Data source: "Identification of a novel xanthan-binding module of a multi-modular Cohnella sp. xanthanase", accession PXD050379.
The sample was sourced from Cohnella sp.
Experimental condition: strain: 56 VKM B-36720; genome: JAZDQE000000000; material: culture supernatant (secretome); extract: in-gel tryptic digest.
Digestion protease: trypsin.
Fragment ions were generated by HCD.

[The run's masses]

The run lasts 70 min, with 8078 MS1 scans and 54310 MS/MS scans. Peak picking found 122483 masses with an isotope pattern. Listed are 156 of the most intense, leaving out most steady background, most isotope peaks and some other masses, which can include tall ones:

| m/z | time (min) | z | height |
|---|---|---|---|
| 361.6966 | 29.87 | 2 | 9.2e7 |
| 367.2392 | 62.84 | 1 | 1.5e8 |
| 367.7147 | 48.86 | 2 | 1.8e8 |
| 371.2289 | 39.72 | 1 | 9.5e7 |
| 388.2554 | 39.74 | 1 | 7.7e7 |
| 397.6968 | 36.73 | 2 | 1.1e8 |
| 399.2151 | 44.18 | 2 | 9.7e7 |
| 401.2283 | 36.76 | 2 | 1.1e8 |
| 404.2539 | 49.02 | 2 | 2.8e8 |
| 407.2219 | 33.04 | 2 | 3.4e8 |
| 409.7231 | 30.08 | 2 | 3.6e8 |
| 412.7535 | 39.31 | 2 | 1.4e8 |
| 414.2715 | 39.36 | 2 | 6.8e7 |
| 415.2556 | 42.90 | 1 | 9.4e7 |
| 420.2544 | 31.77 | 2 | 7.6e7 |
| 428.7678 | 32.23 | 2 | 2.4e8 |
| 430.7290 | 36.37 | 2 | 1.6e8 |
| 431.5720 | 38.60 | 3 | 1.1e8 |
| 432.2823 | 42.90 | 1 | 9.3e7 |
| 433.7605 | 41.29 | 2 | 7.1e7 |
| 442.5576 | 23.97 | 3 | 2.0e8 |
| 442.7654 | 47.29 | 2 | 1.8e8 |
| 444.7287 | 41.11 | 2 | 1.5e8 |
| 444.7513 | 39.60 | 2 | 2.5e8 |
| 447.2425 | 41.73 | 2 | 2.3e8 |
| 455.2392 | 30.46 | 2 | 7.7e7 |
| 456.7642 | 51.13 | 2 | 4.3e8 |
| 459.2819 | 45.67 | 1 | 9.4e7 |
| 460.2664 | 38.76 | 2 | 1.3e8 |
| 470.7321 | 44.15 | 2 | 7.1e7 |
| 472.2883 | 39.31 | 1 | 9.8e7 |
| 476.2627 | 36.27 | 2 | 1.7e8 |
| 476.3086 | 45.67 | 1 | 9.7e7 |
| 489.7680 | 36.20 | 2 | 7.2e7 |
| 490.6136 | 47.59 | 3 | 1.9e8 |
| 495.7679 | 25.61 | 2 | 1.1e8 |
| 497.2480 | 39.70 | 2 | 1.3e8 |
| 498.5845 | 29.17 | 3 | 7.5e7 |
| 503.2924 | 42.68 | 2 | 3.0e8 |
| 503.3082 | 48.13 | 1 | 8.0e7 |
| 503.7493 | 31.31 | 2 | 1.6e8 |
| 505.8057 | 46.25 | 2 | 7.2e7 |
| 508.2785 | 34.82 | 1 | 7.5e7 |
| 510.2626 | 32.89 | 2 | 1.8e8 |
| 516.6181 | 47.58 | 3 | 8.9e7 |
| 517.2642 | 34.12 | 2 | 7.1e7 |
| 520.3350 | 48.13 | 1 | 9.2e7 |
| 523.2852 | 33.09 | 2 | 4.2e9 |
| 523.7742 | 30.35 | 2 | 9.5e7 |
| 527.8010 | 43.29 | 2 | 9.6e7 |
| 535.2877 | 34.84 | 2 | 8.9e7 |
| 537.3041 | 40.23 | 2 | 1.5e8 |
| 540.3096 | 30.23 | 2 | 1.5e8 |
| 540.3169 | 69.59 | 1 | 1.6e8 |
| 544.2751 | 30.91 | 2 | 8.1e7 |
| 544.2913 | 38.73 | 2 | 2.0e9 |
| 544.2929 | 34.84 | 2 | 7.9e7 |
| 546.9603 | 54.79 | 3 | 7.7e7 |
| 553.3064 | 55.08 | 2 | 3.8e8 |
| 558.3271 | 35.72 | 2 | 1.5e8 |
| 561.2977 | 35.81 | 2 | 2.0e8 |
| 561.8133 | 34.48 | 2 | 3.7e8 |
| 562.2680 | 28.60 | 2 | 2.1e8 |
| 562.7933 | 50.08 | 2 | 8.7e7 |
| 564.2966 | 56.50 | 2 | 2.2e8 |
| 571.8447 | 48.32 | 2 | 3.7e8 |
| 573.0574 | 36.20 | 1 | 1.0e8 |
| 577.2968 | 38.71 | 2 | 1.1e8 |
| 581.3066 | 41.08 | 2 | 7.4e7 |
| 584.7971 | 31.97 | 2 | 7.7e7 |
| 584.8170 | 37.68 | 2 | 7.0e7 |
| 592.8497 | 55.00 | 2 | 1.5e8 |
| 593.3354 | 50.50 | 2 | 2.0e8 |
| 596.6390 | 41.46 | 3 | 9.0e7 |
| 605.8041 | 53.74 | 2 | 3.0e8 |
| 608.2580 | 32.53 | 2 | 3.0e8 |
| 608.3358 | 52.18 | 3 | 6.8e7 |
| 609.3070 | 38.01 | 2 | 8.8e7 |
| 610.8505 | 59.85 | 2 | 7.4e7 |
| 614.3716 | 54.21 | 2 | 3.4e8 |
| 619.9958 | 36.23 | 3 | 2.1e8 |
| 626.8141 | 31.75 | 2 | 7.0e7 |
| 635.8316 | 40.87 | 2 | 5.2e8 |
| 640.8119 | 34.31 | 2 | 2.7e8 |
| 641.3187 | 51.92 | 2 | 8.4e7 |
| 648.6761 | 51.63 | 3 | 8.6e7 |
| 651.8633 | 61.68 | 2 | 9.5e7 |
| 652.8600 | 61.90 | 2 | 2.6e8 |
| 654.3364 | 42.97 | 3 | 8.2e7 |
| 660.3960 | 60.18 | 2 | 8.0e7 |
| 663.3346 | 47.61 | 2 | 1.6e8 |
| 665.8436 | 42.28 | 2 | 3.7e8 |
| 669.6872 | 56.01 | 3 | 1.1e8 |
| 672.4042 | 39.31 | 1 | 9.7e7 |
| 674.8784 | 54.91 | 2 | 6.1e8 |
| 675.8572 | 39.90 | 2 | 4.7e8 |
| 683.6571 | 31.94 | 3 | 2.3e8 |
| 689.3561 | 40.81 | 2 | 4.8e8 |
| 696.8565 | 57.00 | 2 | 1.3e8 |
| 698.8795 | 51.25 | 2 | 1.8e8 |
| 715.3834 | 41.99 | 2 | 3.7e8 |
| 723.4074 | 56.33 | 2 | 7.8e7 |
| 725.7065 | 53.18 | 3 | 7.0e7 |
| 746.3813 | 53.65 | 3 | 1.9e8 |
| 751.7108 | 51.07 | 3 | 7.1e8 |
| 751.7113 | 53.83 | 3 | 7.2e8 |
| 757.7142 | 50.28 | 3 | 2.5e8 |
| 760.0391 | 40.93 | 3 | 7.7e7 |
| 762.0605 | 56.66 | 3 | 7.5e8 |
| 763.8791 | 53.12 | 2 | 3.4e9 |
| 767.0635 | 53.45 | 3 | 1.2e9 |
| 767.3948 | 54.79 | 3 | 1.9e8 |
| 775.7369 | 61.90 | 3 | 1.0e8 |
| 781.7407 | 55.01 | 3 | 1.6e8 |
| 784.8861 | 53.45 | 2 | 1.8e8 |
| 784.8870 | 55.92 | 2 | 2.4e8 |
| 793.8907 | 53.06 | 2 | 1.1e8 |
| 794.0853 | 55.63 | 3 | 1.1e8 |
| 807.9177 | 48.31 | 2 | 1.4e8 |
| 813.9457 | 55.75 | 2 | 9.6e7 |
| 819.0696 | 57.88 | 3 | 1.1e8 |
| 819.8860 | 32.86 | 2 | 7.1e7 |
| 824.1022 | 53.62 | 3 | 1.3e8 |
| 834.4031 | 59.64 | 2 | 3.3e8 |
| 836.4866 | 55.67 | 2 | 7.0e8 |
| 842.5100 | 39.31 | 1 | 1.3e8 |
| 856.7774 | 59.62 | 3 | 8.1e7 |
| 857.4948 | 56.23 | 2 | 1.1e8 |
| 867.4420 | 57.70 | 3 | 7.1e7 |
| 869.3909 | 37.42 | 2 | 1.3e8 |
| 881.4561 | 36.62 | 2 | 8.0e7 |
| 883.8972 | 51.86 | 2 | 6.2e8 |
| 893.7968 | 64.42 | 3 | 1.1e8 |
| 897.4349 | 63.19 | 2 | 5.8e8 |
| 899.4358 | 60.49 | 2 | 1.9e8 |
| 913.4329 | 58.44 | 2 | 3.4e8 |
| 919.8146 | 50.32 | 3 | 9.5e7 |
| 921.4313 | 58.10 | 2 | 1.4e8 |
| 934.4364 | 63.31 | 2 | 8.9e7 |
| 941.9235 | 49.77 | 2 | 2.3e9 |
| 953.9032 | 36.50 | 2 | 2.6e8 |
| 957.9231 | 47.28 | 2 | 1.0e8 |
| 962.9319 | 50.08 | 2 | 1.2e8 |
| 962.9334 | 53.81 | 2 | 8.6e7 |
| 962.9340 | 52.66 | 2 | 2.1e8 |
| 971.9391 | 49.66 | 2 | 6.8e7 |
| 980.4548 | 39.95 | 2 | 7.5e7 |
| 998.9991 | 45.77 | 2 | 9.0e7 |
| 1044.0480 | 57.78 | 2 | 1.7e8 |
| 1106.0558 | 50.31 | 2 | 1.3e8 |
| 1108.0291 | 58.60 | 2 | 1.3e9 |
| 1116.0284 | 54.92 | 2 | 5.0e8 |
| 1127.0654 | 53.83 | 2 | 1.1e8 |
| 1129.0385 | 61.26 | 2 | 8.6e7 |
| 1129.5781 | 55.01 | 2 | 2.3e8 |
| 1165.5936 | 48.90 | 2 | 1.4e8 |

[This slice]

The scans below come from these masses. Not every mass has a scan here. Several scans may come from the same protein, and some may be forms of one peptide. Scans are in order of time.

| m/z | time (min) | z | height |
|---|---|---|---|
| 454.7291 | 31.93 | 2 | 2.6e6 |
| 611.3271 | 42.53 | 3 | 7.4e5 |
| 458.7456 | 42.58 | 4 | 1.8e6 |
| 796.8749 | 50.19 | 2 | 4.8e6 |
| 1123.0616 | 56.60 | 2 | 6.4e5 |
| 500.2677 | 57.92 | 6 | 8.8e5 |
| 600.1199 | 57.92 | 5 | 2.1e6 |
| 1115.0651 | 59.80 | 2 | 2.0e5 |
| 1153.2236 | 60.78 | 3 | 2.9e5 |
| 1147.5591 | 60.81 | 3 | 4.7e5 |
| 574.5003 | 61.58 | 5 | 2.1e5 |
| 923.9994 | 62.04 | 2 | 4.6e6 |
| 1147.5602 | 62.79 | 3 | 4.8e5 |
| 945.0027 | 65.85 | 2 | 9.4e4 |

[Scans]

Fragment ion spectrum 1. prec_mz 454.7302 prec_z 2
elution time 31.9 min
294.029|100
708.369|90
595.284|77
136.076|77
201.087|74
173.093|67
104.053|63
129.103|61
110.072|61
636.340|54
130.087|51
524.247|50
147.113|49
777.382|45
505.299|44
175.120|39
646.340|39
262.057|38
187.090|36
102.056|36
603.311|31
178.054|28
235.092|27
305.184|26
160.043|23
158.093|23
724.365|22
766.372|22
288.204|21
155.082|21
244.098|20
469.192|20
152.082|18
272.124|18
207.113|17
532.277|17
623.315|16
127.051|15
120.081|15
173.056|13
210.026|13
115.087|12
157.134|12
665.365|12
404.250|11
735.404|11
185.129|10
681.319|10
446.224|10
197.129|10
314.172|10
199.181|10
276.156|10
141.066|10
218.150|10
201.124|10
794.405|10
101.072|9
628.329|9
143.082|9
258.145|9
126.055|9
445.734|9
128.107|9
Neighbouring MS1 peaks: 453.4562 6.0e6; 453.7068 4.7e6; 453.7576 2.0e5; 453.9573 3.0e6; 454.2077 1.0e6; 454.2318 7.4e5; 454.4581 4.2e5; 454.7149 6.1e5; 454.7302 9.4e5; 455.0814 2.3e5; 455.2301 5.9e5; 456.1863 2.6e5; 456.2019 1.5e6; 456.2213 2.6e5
Interpreted peaks:
mz,ion
147.113,y1
218.150,y2
305.184,y3
404.250,y4
505.299,y5
636.340,y6
735.404,y7
173.056,b2
272.124,b3
129.103,y1-H2O
130.087,y1-NH3
201.124,y2-NH3
104.053,imm. M
Peptide matches:
#1 GDVMTVSAK picked at isotope +1	very likely
Protein: Dihydroxy-acid dehydratase (ilvD, A0ABT6TIQ8, Cohnella hashimotonis)

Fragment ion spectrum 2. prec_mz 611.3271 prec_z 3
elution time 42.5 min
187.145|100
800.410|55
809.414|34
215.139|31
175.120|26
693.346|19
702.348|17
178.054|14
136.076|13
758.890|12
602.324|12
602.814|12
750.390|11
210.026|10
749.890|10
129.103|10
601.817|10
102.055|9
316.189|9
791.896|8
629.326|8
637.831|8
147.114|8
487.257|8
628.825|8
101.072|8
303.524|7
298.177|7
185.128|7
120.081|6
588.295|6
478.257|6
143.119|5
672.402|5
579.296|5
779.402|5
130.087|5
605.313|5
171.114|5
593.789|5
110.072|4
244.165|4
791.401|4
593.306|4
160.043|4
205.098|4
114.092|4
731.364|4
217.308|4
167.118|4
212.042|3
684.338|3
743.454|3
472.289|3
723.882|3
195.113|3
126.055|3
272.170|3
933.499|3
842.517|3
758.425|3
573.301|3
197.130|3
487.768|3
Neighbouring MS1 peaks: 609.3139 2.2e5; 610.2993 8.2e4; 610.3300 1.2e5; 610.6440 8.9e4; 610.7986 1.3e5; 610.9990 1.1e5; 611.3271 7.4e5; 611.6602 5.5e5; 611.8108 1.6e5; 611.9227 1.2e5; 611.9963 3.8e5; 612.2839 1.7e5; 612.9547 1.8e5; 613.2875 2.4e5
Interpreted peaks:
mz,ion
175.120,y1
244.165,y3(2+)
487.257,y7(2+)
588.295,y9(2+)
637.831,y10(2+)
702.348,y11(2+)
758.890,y12(2+)
809.414,y13(2+)
215.139,b2
316.189,b3
478.257,y7-H2O(2+)
579.296,y9-H2O(2+)
628.825,y10-H2O(2+)
693.346,y11-H2O(2+)
749.890,y12-H2O(2+)
800.410,y13-H2O(2+)
197.130,b2-H2O
298.177,b3-H2O
187.145,a2
605.313,precursor-H2O(3+)
102.055,imm. E
629.326,y10-H2O(2+) M+1
750.390,y12-H2O(2+) M+1
Peptide matches:
#1 TITLEVSDEELDRRR	near certain
Protein: Dihydroxy-acid dehydratase (ilvD, A0ABT6TIQ8, Cohnella hashimotonis)

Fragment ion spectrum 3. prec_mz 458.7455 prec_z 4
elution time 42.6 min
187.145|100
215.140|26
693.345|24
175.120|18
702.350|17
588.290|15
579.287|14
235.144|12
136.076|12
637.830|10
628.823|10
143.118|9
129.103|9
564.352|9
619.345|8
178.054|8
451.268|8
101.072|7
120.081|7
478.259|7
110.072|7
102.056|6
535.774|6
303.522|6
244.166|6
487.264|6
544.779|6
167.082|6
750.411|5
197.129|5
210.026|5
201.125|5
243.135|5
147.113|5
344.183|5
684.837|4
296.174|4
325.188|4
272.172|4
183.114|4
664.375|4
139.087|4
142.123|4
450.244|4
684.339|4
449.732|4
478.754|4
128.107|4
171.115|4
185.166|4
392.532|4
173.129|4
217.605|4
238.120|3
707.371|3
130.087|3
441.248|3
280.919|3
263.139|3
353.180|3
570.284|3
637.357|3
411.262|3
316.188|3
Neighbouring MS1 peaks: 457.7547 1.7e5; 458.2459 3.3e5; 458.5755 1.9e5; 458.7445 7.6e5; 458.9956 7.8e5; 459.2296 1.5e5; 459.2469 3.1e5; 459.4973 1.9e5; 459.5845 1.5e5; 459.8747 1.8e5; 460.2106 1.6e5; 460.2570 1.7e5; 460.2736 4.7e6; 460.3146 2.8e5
The same neutral mass as scan 2, in a different charge state and at about the same time. Shared peaks include that scan's b2, b3, y1, y3(2+), y7(2+), y9(2+), y10(2+) and y11(2+).
Interpreted peaks:
mz,ion
175.120,y1
244.166,y3(2+)
487.264,y7(2+)
544.779,y8(2+)
588.290,y9(2+)
392.532,y9(3+)
637.830,y10(2+)
702.350,y11(2+)
215.140,b2
316.188,b3
478.259,y7-H2O(2+)
478.754,y7-NH3(2+)
535.774,y8-H2O(2+)
579.287,y9-H2O(2+)
628.823,y10-H2O(2+)
693.345,y11-H2O(2+)
197.129,b2-H2O
411.262,b4-H2O
187.145,a2
243.135,internal LE
344.183,internal TLE
102.056,imm. E
Peptide matches:
#1 TITLEVSDEELDRRR	near certain
Protein: Dihydroxy-acid dehydratase (ilvD, A0ABT6TIQ8, Cohnella hashimotonis)

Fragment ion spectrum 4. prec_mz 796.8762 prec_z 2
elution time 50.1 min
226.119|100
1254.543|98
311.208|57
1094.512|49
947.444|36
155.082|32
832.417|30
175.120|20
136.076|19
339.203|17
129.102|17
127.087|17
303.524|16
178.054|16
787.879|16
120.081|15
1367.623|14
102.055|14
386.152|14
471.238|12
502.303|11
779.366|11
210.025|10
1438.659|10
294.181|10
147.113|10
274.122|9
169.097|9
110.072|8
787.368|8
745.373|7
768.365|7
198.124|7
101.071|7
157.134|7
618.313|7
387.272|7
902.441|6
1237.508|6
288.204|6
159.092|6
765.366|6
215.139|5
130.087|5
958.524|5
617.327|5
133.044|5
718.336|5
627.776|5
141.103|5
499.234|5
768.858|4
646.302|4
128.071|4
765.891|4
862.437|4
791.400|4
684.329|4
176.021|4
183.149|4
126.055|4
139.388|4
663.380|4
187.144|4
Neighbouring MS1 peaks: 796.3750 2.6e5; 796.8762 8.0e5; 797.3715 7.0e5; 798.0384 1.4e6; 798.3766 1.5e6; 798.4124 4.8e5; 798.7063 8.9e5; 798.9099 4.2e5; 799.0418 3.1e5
Interpreted peaks:
mz,ion
175.120,y1
288.204,y2
387.272,y3
502.303,y4
617.327,y5
832.417,y7
947.444,y8
1094.512,y9
1254.543,y10
627.776,y10(2+)
1367.623,y11
1438.659,y12
768.365,y13(2+)
155.082,b2
226.119,b3
339.203,b4
499.234,b5
646.302,b6
1237.508,y10-NH3
127.087,a2
198.124,a3
311.208,a4
471.238,a5
141.103,internal PA-CO
169.097,internal PA
274.122,internal IC[Carbamidomethyl]
101.071,imm. Q
120.081,imm. F
133.044,imm. C(cam)
Peptide matches:
#1 GPAIC[Carbamidomethyl]FDSQDDVLR	near certain
Protein: Dihydroxy-acid dehydratase (ilvD, A0ABT6TIQ8, Cohnella hashimotonis)

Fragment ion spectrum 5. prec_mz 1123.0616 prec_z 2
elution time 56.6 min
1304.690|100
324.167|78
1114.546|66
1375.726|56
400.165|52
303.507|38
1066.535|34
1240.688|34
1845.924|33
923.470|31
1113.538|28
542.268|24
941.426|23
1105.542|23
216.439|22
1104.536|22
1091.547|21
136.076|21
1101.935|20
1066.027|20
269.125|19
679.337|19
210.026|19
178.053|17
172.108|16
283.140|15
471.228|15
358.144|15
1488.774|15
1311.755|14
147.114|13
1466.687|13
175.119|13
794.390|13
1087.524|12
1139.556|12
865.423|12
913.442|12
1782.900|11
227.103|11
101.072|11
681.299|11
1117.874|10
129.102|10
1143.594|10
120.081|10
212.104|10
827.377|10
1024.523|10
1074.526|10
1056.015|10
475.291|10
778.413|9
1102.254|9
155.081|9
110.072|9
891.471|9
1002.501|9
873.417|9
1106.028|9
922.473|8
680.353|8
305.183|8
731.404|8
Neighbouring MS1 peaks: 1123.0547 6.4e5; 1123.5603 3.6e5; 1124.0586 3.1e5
Interpreted peaks:
mz,ion
147.114,y1
305.183,y3
475.291,y5
679.337,y7
778.413,y8
1304.690,y13
1375.726,y14
1845.924,y18
923.470,y18(2+)
1066.027,y21(2+)
212.104,b3
269.125,b4
400.165,b5
941.426,b10
129.102,y1-H2O
1240.688,y13-CH4SO
1114.546,precursor-NH3(2+)
358.144,internal MPE
471.228,internal PEML
542.268,internal PEMLA
101.072,imm. Q
1066.535,y21(2+) M+1
Peptide matches:
#1 GGPGMPEMLAPTSQIVGM[Oxidation]GLGTK	near certain
Protein: Dihydroxy-acid dehydratase (ilvD, A0ABT6TIQ8, Cohnella hashimotonis)

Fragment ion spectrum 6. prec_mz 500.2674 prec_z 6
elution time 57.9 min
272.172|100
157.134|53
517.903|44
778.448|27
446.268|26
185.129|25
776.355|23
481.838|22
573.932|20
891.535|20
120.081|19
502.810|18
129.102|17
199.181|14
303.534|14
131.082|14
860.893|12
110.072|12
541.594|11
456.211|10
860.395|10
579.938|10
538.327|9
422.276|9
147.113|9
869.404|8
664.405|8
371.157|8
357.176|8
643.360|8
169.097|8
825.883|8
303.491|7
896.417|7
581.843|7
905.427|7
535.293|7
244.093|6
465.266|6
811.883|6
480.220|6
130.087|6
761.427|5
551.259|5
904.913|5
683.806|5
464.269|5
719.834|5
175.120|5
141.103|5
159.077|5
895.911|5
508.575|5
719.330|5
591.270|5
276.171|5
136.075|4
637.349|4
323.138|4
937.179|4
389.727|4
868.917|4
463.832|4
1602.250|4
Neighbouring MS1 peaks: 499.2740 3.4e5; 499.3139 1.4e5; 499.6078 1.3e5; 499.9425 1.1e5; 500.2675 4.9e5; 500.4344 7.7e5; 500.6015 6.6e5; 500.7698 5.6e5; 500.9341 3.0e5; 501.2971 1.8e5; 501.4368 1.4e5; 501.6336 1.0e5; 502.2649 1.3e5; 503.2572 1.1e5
Interpreted peaks:
mz,ion
147.113,y1
422.276,y3
664.405,y5
778.448,y6
389.727,y6(2+)
891.535,y7
446.268,y7(2+)
502.810,y8(2+)
538.327,y9(2+)
581.843,y10(2+)
185.129,b2
129.102,y1-H2O
130.087,y1-NH3
761.427,y6-NH3
157.134,a2
357.176,internal INE
371.157,internal PASD
480.220,internal DLHN
110.072,imm. H
120.081,imm. F
Peptide matches:
#1 LAPASDHHIEDLHNAGGVSAIINELFKK	very likely
Protein: Dihydroxy-acid dehydratase (ilvD, A0ABT6TIQ8, Cohnella hashimotonis)

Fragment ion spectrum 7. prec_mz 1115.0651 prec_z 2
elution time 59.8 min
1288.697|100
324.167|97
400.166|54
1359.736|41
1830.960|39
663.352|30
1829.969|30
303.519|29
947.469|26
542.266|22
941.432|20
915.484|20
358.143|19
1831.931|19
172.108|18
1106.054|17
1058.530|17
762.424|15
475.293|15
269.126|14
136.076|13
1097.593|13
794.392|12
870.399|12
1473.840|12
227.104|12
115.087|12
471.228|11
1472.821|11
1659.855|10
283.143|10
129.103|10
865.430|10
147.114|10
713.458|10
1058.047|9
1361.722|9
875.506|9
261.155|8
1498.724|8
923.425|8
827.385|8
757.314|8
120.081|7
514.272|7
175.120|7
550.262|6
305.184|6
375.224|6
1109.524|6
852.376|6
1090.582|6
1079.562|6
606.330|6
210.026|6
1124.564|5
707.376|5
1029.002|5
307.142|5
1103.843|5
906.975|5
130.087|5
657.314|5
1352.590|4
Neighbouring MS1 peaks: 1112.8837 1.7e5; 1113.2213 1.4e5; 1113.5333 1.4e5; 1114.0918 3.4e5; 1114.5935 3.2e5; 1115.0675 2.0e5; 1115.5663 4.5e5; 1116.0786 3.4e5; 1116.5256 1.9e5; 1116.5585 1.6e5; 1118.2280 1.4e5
Relative to scan 5, the neutral mass is about 15.99 Da lighter. Shared peaks include scan 5's b4, b5, b10, y1, y3 and y5. Moved by the same mass: scan 5's y7 to 663.352, y8 to 762.424, y13 to 1288.697, y14 to 1359.736, y18 to 1829.969.
Interpreted peaks:
mz,ion
147.114,y1
305.184,y3
475.293,y5
606.330,y6
663.352,y7
762.424,y8
875.506,y9
1090.582,y11
1288.697,y13
1359.736,y14
1472.821,y15
1829.969,y18
915.484,y18(2+)
1058.047,y21(2+)
269.126,b4
400.166,b5
757.314,b8
870.399,b9
941.432,b10
129.103,y1-H2O
130.087,y1-NH3
906.975,y18-NH3(2+)
852.376,b9-H2O
923.425,b10-H2O
1106.054,precursor-H2O(2+)
227.104,internal PE
358.143,internal MPE
471.228,internal PEML
542.266,internal PEMLA
1830.960,y18 M+1
Peptide matches:
#1 GGPGMPEMLAPTSQIVGMGLGTK	near certain
Protein: Dihydroxy-acid dehydratase (ilvD, A0ABT6TIQ8, Cohnella hashimotonis)

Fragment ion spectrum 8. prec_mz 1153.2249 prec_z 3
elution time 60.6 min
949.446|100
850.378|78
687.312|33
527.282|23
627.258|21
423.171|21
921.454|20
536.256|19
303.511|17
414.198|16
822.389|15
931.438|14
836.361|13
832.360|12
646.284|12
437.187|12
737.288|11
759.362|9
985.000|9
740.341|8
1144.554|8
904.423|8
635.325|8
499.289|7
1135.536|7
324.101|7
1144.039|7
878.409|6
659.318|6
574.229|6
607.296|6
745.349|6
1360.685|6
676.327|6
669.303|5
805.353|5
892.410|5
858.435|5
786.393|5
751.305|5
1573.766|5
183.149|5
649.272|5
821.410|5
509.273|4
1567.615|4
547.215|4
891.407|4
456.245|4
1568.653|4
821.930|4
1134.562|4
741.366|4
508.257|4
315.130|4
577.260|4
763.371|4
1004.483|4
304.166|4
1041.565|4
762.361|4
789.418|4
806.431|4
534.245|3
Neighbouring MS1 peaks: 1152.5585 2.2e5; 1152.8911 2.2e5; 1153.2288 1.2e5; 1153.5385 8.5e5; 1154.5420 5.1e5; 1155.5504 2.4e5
Interpreted peaks:
mz,ion
534.245,y4
649.272,y5
762.361,y6
891.407,y7
1004.483,y8
1360.685,b15
892.410,y7 M+1
Peptide matches:
#1 GIAIGHISPEAAEGGPIAFVEDGDM[Oxidation]IELDMNNR picked at isotope +3	toss-up
Protein: Dihydroxy-acid dehydratase (ilvD, A0ABT6TIQ8, Cohnella hashimotonis), if the peptide is right

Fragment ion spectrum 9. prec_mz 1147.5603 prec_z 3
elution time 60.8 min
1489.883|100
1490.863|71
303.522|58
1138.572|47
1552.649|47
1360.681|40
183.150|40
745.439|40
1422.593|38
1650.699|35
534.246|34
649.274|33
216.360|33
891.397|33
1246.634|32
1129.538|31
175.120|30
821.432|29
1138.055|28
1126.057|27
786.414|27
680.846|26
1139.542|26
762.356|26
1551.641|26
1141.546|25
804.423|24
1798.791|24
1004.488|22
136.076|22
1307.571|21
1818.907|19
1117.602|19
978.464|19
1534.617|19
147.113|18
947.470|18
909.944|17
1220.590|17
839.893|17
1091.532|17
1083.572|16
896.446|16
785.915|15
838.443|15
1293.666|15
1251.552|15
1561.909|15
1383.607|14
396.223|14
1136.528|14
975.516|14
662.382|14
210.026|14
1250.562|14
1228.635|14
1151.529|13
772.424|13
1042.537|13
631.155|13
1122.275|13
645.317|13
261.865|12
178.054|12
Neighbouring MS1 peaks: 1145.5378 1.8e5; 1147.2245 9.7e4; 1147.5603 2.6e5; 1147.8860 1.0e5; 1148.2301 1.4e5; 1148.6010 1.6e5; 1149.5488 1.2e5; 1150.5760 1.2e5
Interpreted peaks:
mz,ion
175.120,y1
534.246,y4
649.274,y5
762.356,y6
891.397,y7
1004.488,y8
1250.562,y10
1307.571,y11
1422.593,y12
1551.641,y13
1650.699,y14
975.516,b10
1117.602,b12
1246.634,b13
1360.681,b15
680.846,b15(2+)
785.915,b17(2+)
821.432,b18(2+)
1534.617,y13-NH3
1228.635,b13-H2O
786.414,b17(2+) M+1
1552.649,y13 M+1
Peptide matches:
#1 GIAIGHISPEAAEGGPIAFVEDGDMIELDMNNR picked at isotope +2	near certain
Protein: Dihydroxy-acid dehydratase (ilvD, A0ABT6TIQ8, Cohnella hashimotonis)

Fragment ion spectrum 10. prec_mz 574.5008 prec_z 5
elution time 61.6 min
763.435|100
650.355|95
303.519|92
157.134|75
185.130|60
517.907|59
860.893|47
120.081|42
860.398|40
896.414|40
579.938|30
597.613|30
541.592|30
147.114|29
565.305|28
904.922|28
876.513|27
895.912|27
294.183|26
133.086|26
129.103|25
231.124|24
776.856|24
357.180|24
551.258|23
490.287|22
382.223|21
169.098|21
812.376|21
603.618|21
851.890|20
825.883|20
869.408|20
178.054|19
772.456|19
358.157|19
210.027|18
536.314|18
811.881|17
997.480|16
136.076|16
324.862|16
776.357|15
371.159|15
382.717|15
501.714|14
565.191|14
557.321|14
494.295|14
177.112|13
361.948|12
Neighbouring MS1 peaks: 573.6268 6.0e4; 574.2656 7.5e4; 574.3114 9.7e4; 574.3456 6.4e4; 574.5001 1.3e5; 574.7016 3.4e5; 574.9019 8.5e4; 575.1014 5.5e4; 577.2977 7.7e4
Compared with scan 6, this peptide measures about 128.09 Da lighter. Recurring here: scan 6's b2 and y1. Moved by the same mass, divided by the ion's charge: that scan's y3 to 294.183 (y2 here), y5 to 536.314 (y4 here), y6 to 650.355 (y5 here), y7 to 763.435 (y6 here), y7(2+) to 382.223 (y6(2+) here).
Interpreted peaks:
mz,ion
147.114,y1
294.183,y2
536.314,y4
650.355,y5
763.435,y6
382.223,y6(2+)
876.513,y7
185.130,b2
129.103,y1-H2O
157.134,a2
357.180,internal INE
371.159,internal PASD
120.081,imm. F
Peptide matches:
#1 LAPASDHHIEDLHNAGGVSAIINELFK	very likely
Protein: Dihydroxy-acid dehydratase (ilvD, A0ABT6TIQ8, Cohnella hashimotonis)

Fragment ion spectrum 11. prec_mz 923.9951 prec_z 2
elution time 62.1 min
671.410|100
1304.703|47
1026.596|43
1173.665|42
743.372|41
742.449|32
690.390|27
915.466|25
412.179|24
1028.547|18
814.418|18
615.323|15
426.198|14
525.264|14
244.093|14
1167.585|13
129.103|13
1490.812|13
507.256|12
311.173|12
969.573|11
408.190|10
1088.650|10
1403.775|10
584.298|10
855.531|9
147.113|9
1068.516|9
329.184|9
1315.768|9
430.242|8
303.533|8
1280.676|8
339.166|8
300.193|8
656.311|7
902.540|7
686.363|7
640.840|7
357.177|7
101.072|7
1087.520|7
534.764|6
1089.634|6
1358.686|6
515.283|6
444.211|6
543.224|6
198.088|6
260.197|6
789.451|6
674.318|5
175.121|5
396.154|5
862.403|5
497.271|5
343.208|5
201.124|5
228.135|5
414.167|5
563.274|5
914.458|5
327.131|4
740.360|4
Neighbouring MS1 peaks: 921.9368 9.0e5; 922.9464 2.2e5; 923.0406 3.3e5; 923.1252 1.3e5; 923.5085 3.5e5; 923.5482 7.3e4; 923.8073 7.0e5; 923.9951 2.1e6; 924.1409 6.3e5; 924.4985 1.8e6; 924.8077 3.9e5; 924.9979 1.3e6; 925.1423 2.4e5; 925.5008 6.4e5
Interpreted peaks:
mz,ion
147.113,y1
260.197,y2
671.410,y7
742.449,y8
855.531,y9
969.573,y10
1026.596,y11
1173.665,y12
1304.703,y13
1403.775,y14
1490.812,y15
244.093,b3
357.177,b4
444.211,b5
674.318,b7
129.103,y1-H2O
339.166,b4-H2O
426.198,b5-H2O
525.264,b6-H2O
656.311,b7-H2O
1087.520,b11-H2O
329.184,a4
201.124,internal LS
228.135,internal NL
300.193,internal LSV
Peptide matches:
#1 EGGLSVMFGNLAPGGSIIK	near certain
Protein: Dihydroxy-acid dehydratase (ilvD, A0ABT6TIQ8, Cohnella hashimotonis)

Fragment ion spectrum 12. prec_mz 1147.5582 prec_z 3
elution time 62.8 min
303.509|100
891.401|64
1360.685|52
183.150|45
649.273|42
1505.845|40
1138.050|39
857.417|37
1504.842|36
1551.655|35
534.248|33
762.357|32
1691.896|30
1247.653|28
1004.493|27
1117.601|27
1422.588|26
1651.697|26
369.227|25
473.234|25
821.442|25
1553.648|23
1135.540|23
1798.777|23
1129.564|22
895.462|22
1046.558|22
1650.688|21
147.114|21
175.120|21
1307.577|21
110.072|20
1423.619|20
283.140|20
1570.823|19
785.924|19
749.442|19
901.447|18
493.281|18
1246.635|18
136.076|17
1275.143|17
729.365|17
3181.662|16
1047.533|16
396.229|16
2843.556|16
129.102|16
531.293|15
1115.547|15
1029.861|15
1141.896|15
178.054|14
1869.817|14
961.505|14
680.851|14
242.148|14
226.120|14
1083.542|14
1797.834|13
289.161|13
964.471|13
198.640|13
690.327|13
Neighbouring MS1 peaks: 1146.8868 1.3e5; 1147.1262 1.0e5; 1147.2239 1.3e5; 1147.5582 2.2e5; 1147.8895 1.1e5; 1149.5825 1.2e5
Interpreted peaks:
mz,ion
175.120,y1
289.161,y2
534.248,y4
649.273,y5
762.357,y6
891.401,y7
1004.493,y8
1135.540,y9
1307.577,y11
1422.588,y12
1551.655,y13
1650.688,y14
242.148,b3
749.442,b8
1046.558,b11
1117.601,b12
1246.635,b13
1360.685,b15
680.851,b15(2+)
729.365,b16(2+)
1570.823,b17
785.924,b17(2+)
821.442,b18(2+)
110.072,imm. H
1651.697,y14 M+1
Peptide matches:
#1 GIAIGHISPEAAEGGPIAFVEDGDMIELDMNNR picked at isotope +2	near certain
Protein: Dihydroxy-acid dehydratase (ilvD, A0ABT6TIQ8, Cohnella hashimotonis)

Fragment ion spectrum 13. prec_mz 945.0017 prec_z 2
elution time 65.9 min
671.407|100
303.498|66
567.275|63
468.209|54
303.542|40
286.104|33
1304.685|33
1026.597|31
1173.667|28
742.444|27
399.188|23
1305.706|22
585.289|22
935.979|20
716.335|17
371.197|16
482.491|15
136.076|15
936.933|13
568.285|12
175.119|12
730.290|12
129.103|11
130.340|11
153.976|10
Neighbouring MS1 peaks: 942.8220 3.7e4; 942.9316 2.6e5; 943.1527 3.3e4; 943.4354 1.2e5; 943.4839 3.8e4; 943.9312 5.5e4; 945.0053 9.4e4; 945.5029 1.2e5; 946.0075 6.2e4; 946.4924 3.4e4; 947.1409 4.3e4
Interpreted peaks:
mz,ion
671.407,y7
742.444,y8
1026.597,y11
1173.667,y12
286.104,b3
399.188,b4
585.289,b6
716.335,b7
129.103,y1-H2O
468.209,b5-H2O
567.275,b6-H2O
935.979,precursor-H2O(2+)
Peptide matches:
#1 [Acetyl]-EGGLSVMFGNLAPGGSIIK	toss-up
Protein: Dihydroxy-acid dehydratase (ilvD, A0ABT6TIQ8, Cohnella hashimotonis), if the peptide is right

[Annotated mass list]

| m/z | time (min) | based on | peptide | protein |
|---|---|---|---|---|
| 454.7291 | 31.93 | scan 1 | GDVMTVSAK picked at isotope +1 | ilvD |
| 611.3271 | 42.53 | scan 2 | TITLEVSDEELDRRR | ilvD |
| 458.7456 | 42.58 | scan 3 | TITLEVSDEELDRRR | ilvD |
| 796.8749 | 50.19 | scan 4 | GPAIC[Carbamidomethyl]FDSQDDVLR | ilvD |
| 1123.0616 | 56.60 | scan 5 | GGPGMPEMLAPTSQIVGM[Oxidation]GLGTK | ilvD |
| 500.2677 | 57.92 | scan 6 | LAPASDHHIEDLHNAGGVSAIINELFKK | ilvD |
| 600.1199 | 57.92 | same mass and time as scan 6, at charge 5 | LAPASDHHIEDLHNAGGVSAIINELFKK | ilvD |
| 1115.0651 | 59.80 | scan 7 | GGPGMPEMLAPTSQIVGMGLGTK | ilvD |
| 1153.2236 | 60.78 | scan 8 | GIAIGHISPEAAEGGPIAFVEDGDM[Oxidation]IELDMNNR picked at isotope +3 (uncertain) | ilvD, if the peptide is right |
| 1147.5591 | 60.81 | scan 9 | GIAIGHISPEAAEGGPIAFVEDGDMIELDMNNR picked at isotope +2 | ilvD |
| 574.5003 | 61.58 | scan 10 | LAPASDHHIEDLHNAGGVSAIINELFK | ilvD |
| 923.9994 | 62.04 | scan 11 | EGGLSVMFGNLAPGGSIIK | ilvD |
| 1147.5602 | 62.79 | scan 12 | GIAIGHISPEAAEGGPIAFVEDGDMIELDMNNR picked at isotope +2 | ilvD |
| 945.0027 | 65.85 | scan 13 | [Acetyl]-EGGLSVMFGNLAPGGSIIK (only a guess) | ilvD, if the peptide is right |

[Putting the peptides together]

- Scans 1, 2, 3, 4, 5, 6, 7, 9, 10, 11 and 12: 8 peptides of Dihydroxy-acid dehydratase (ilvD, A0ABT6TIQ8, Cohnella hashimotonis). These scans cover residues 304-331, 337-345, 372-390, 404-417, 439-461 and 476-523 of its 556 residues. Scans 8 and 13 may belong here too.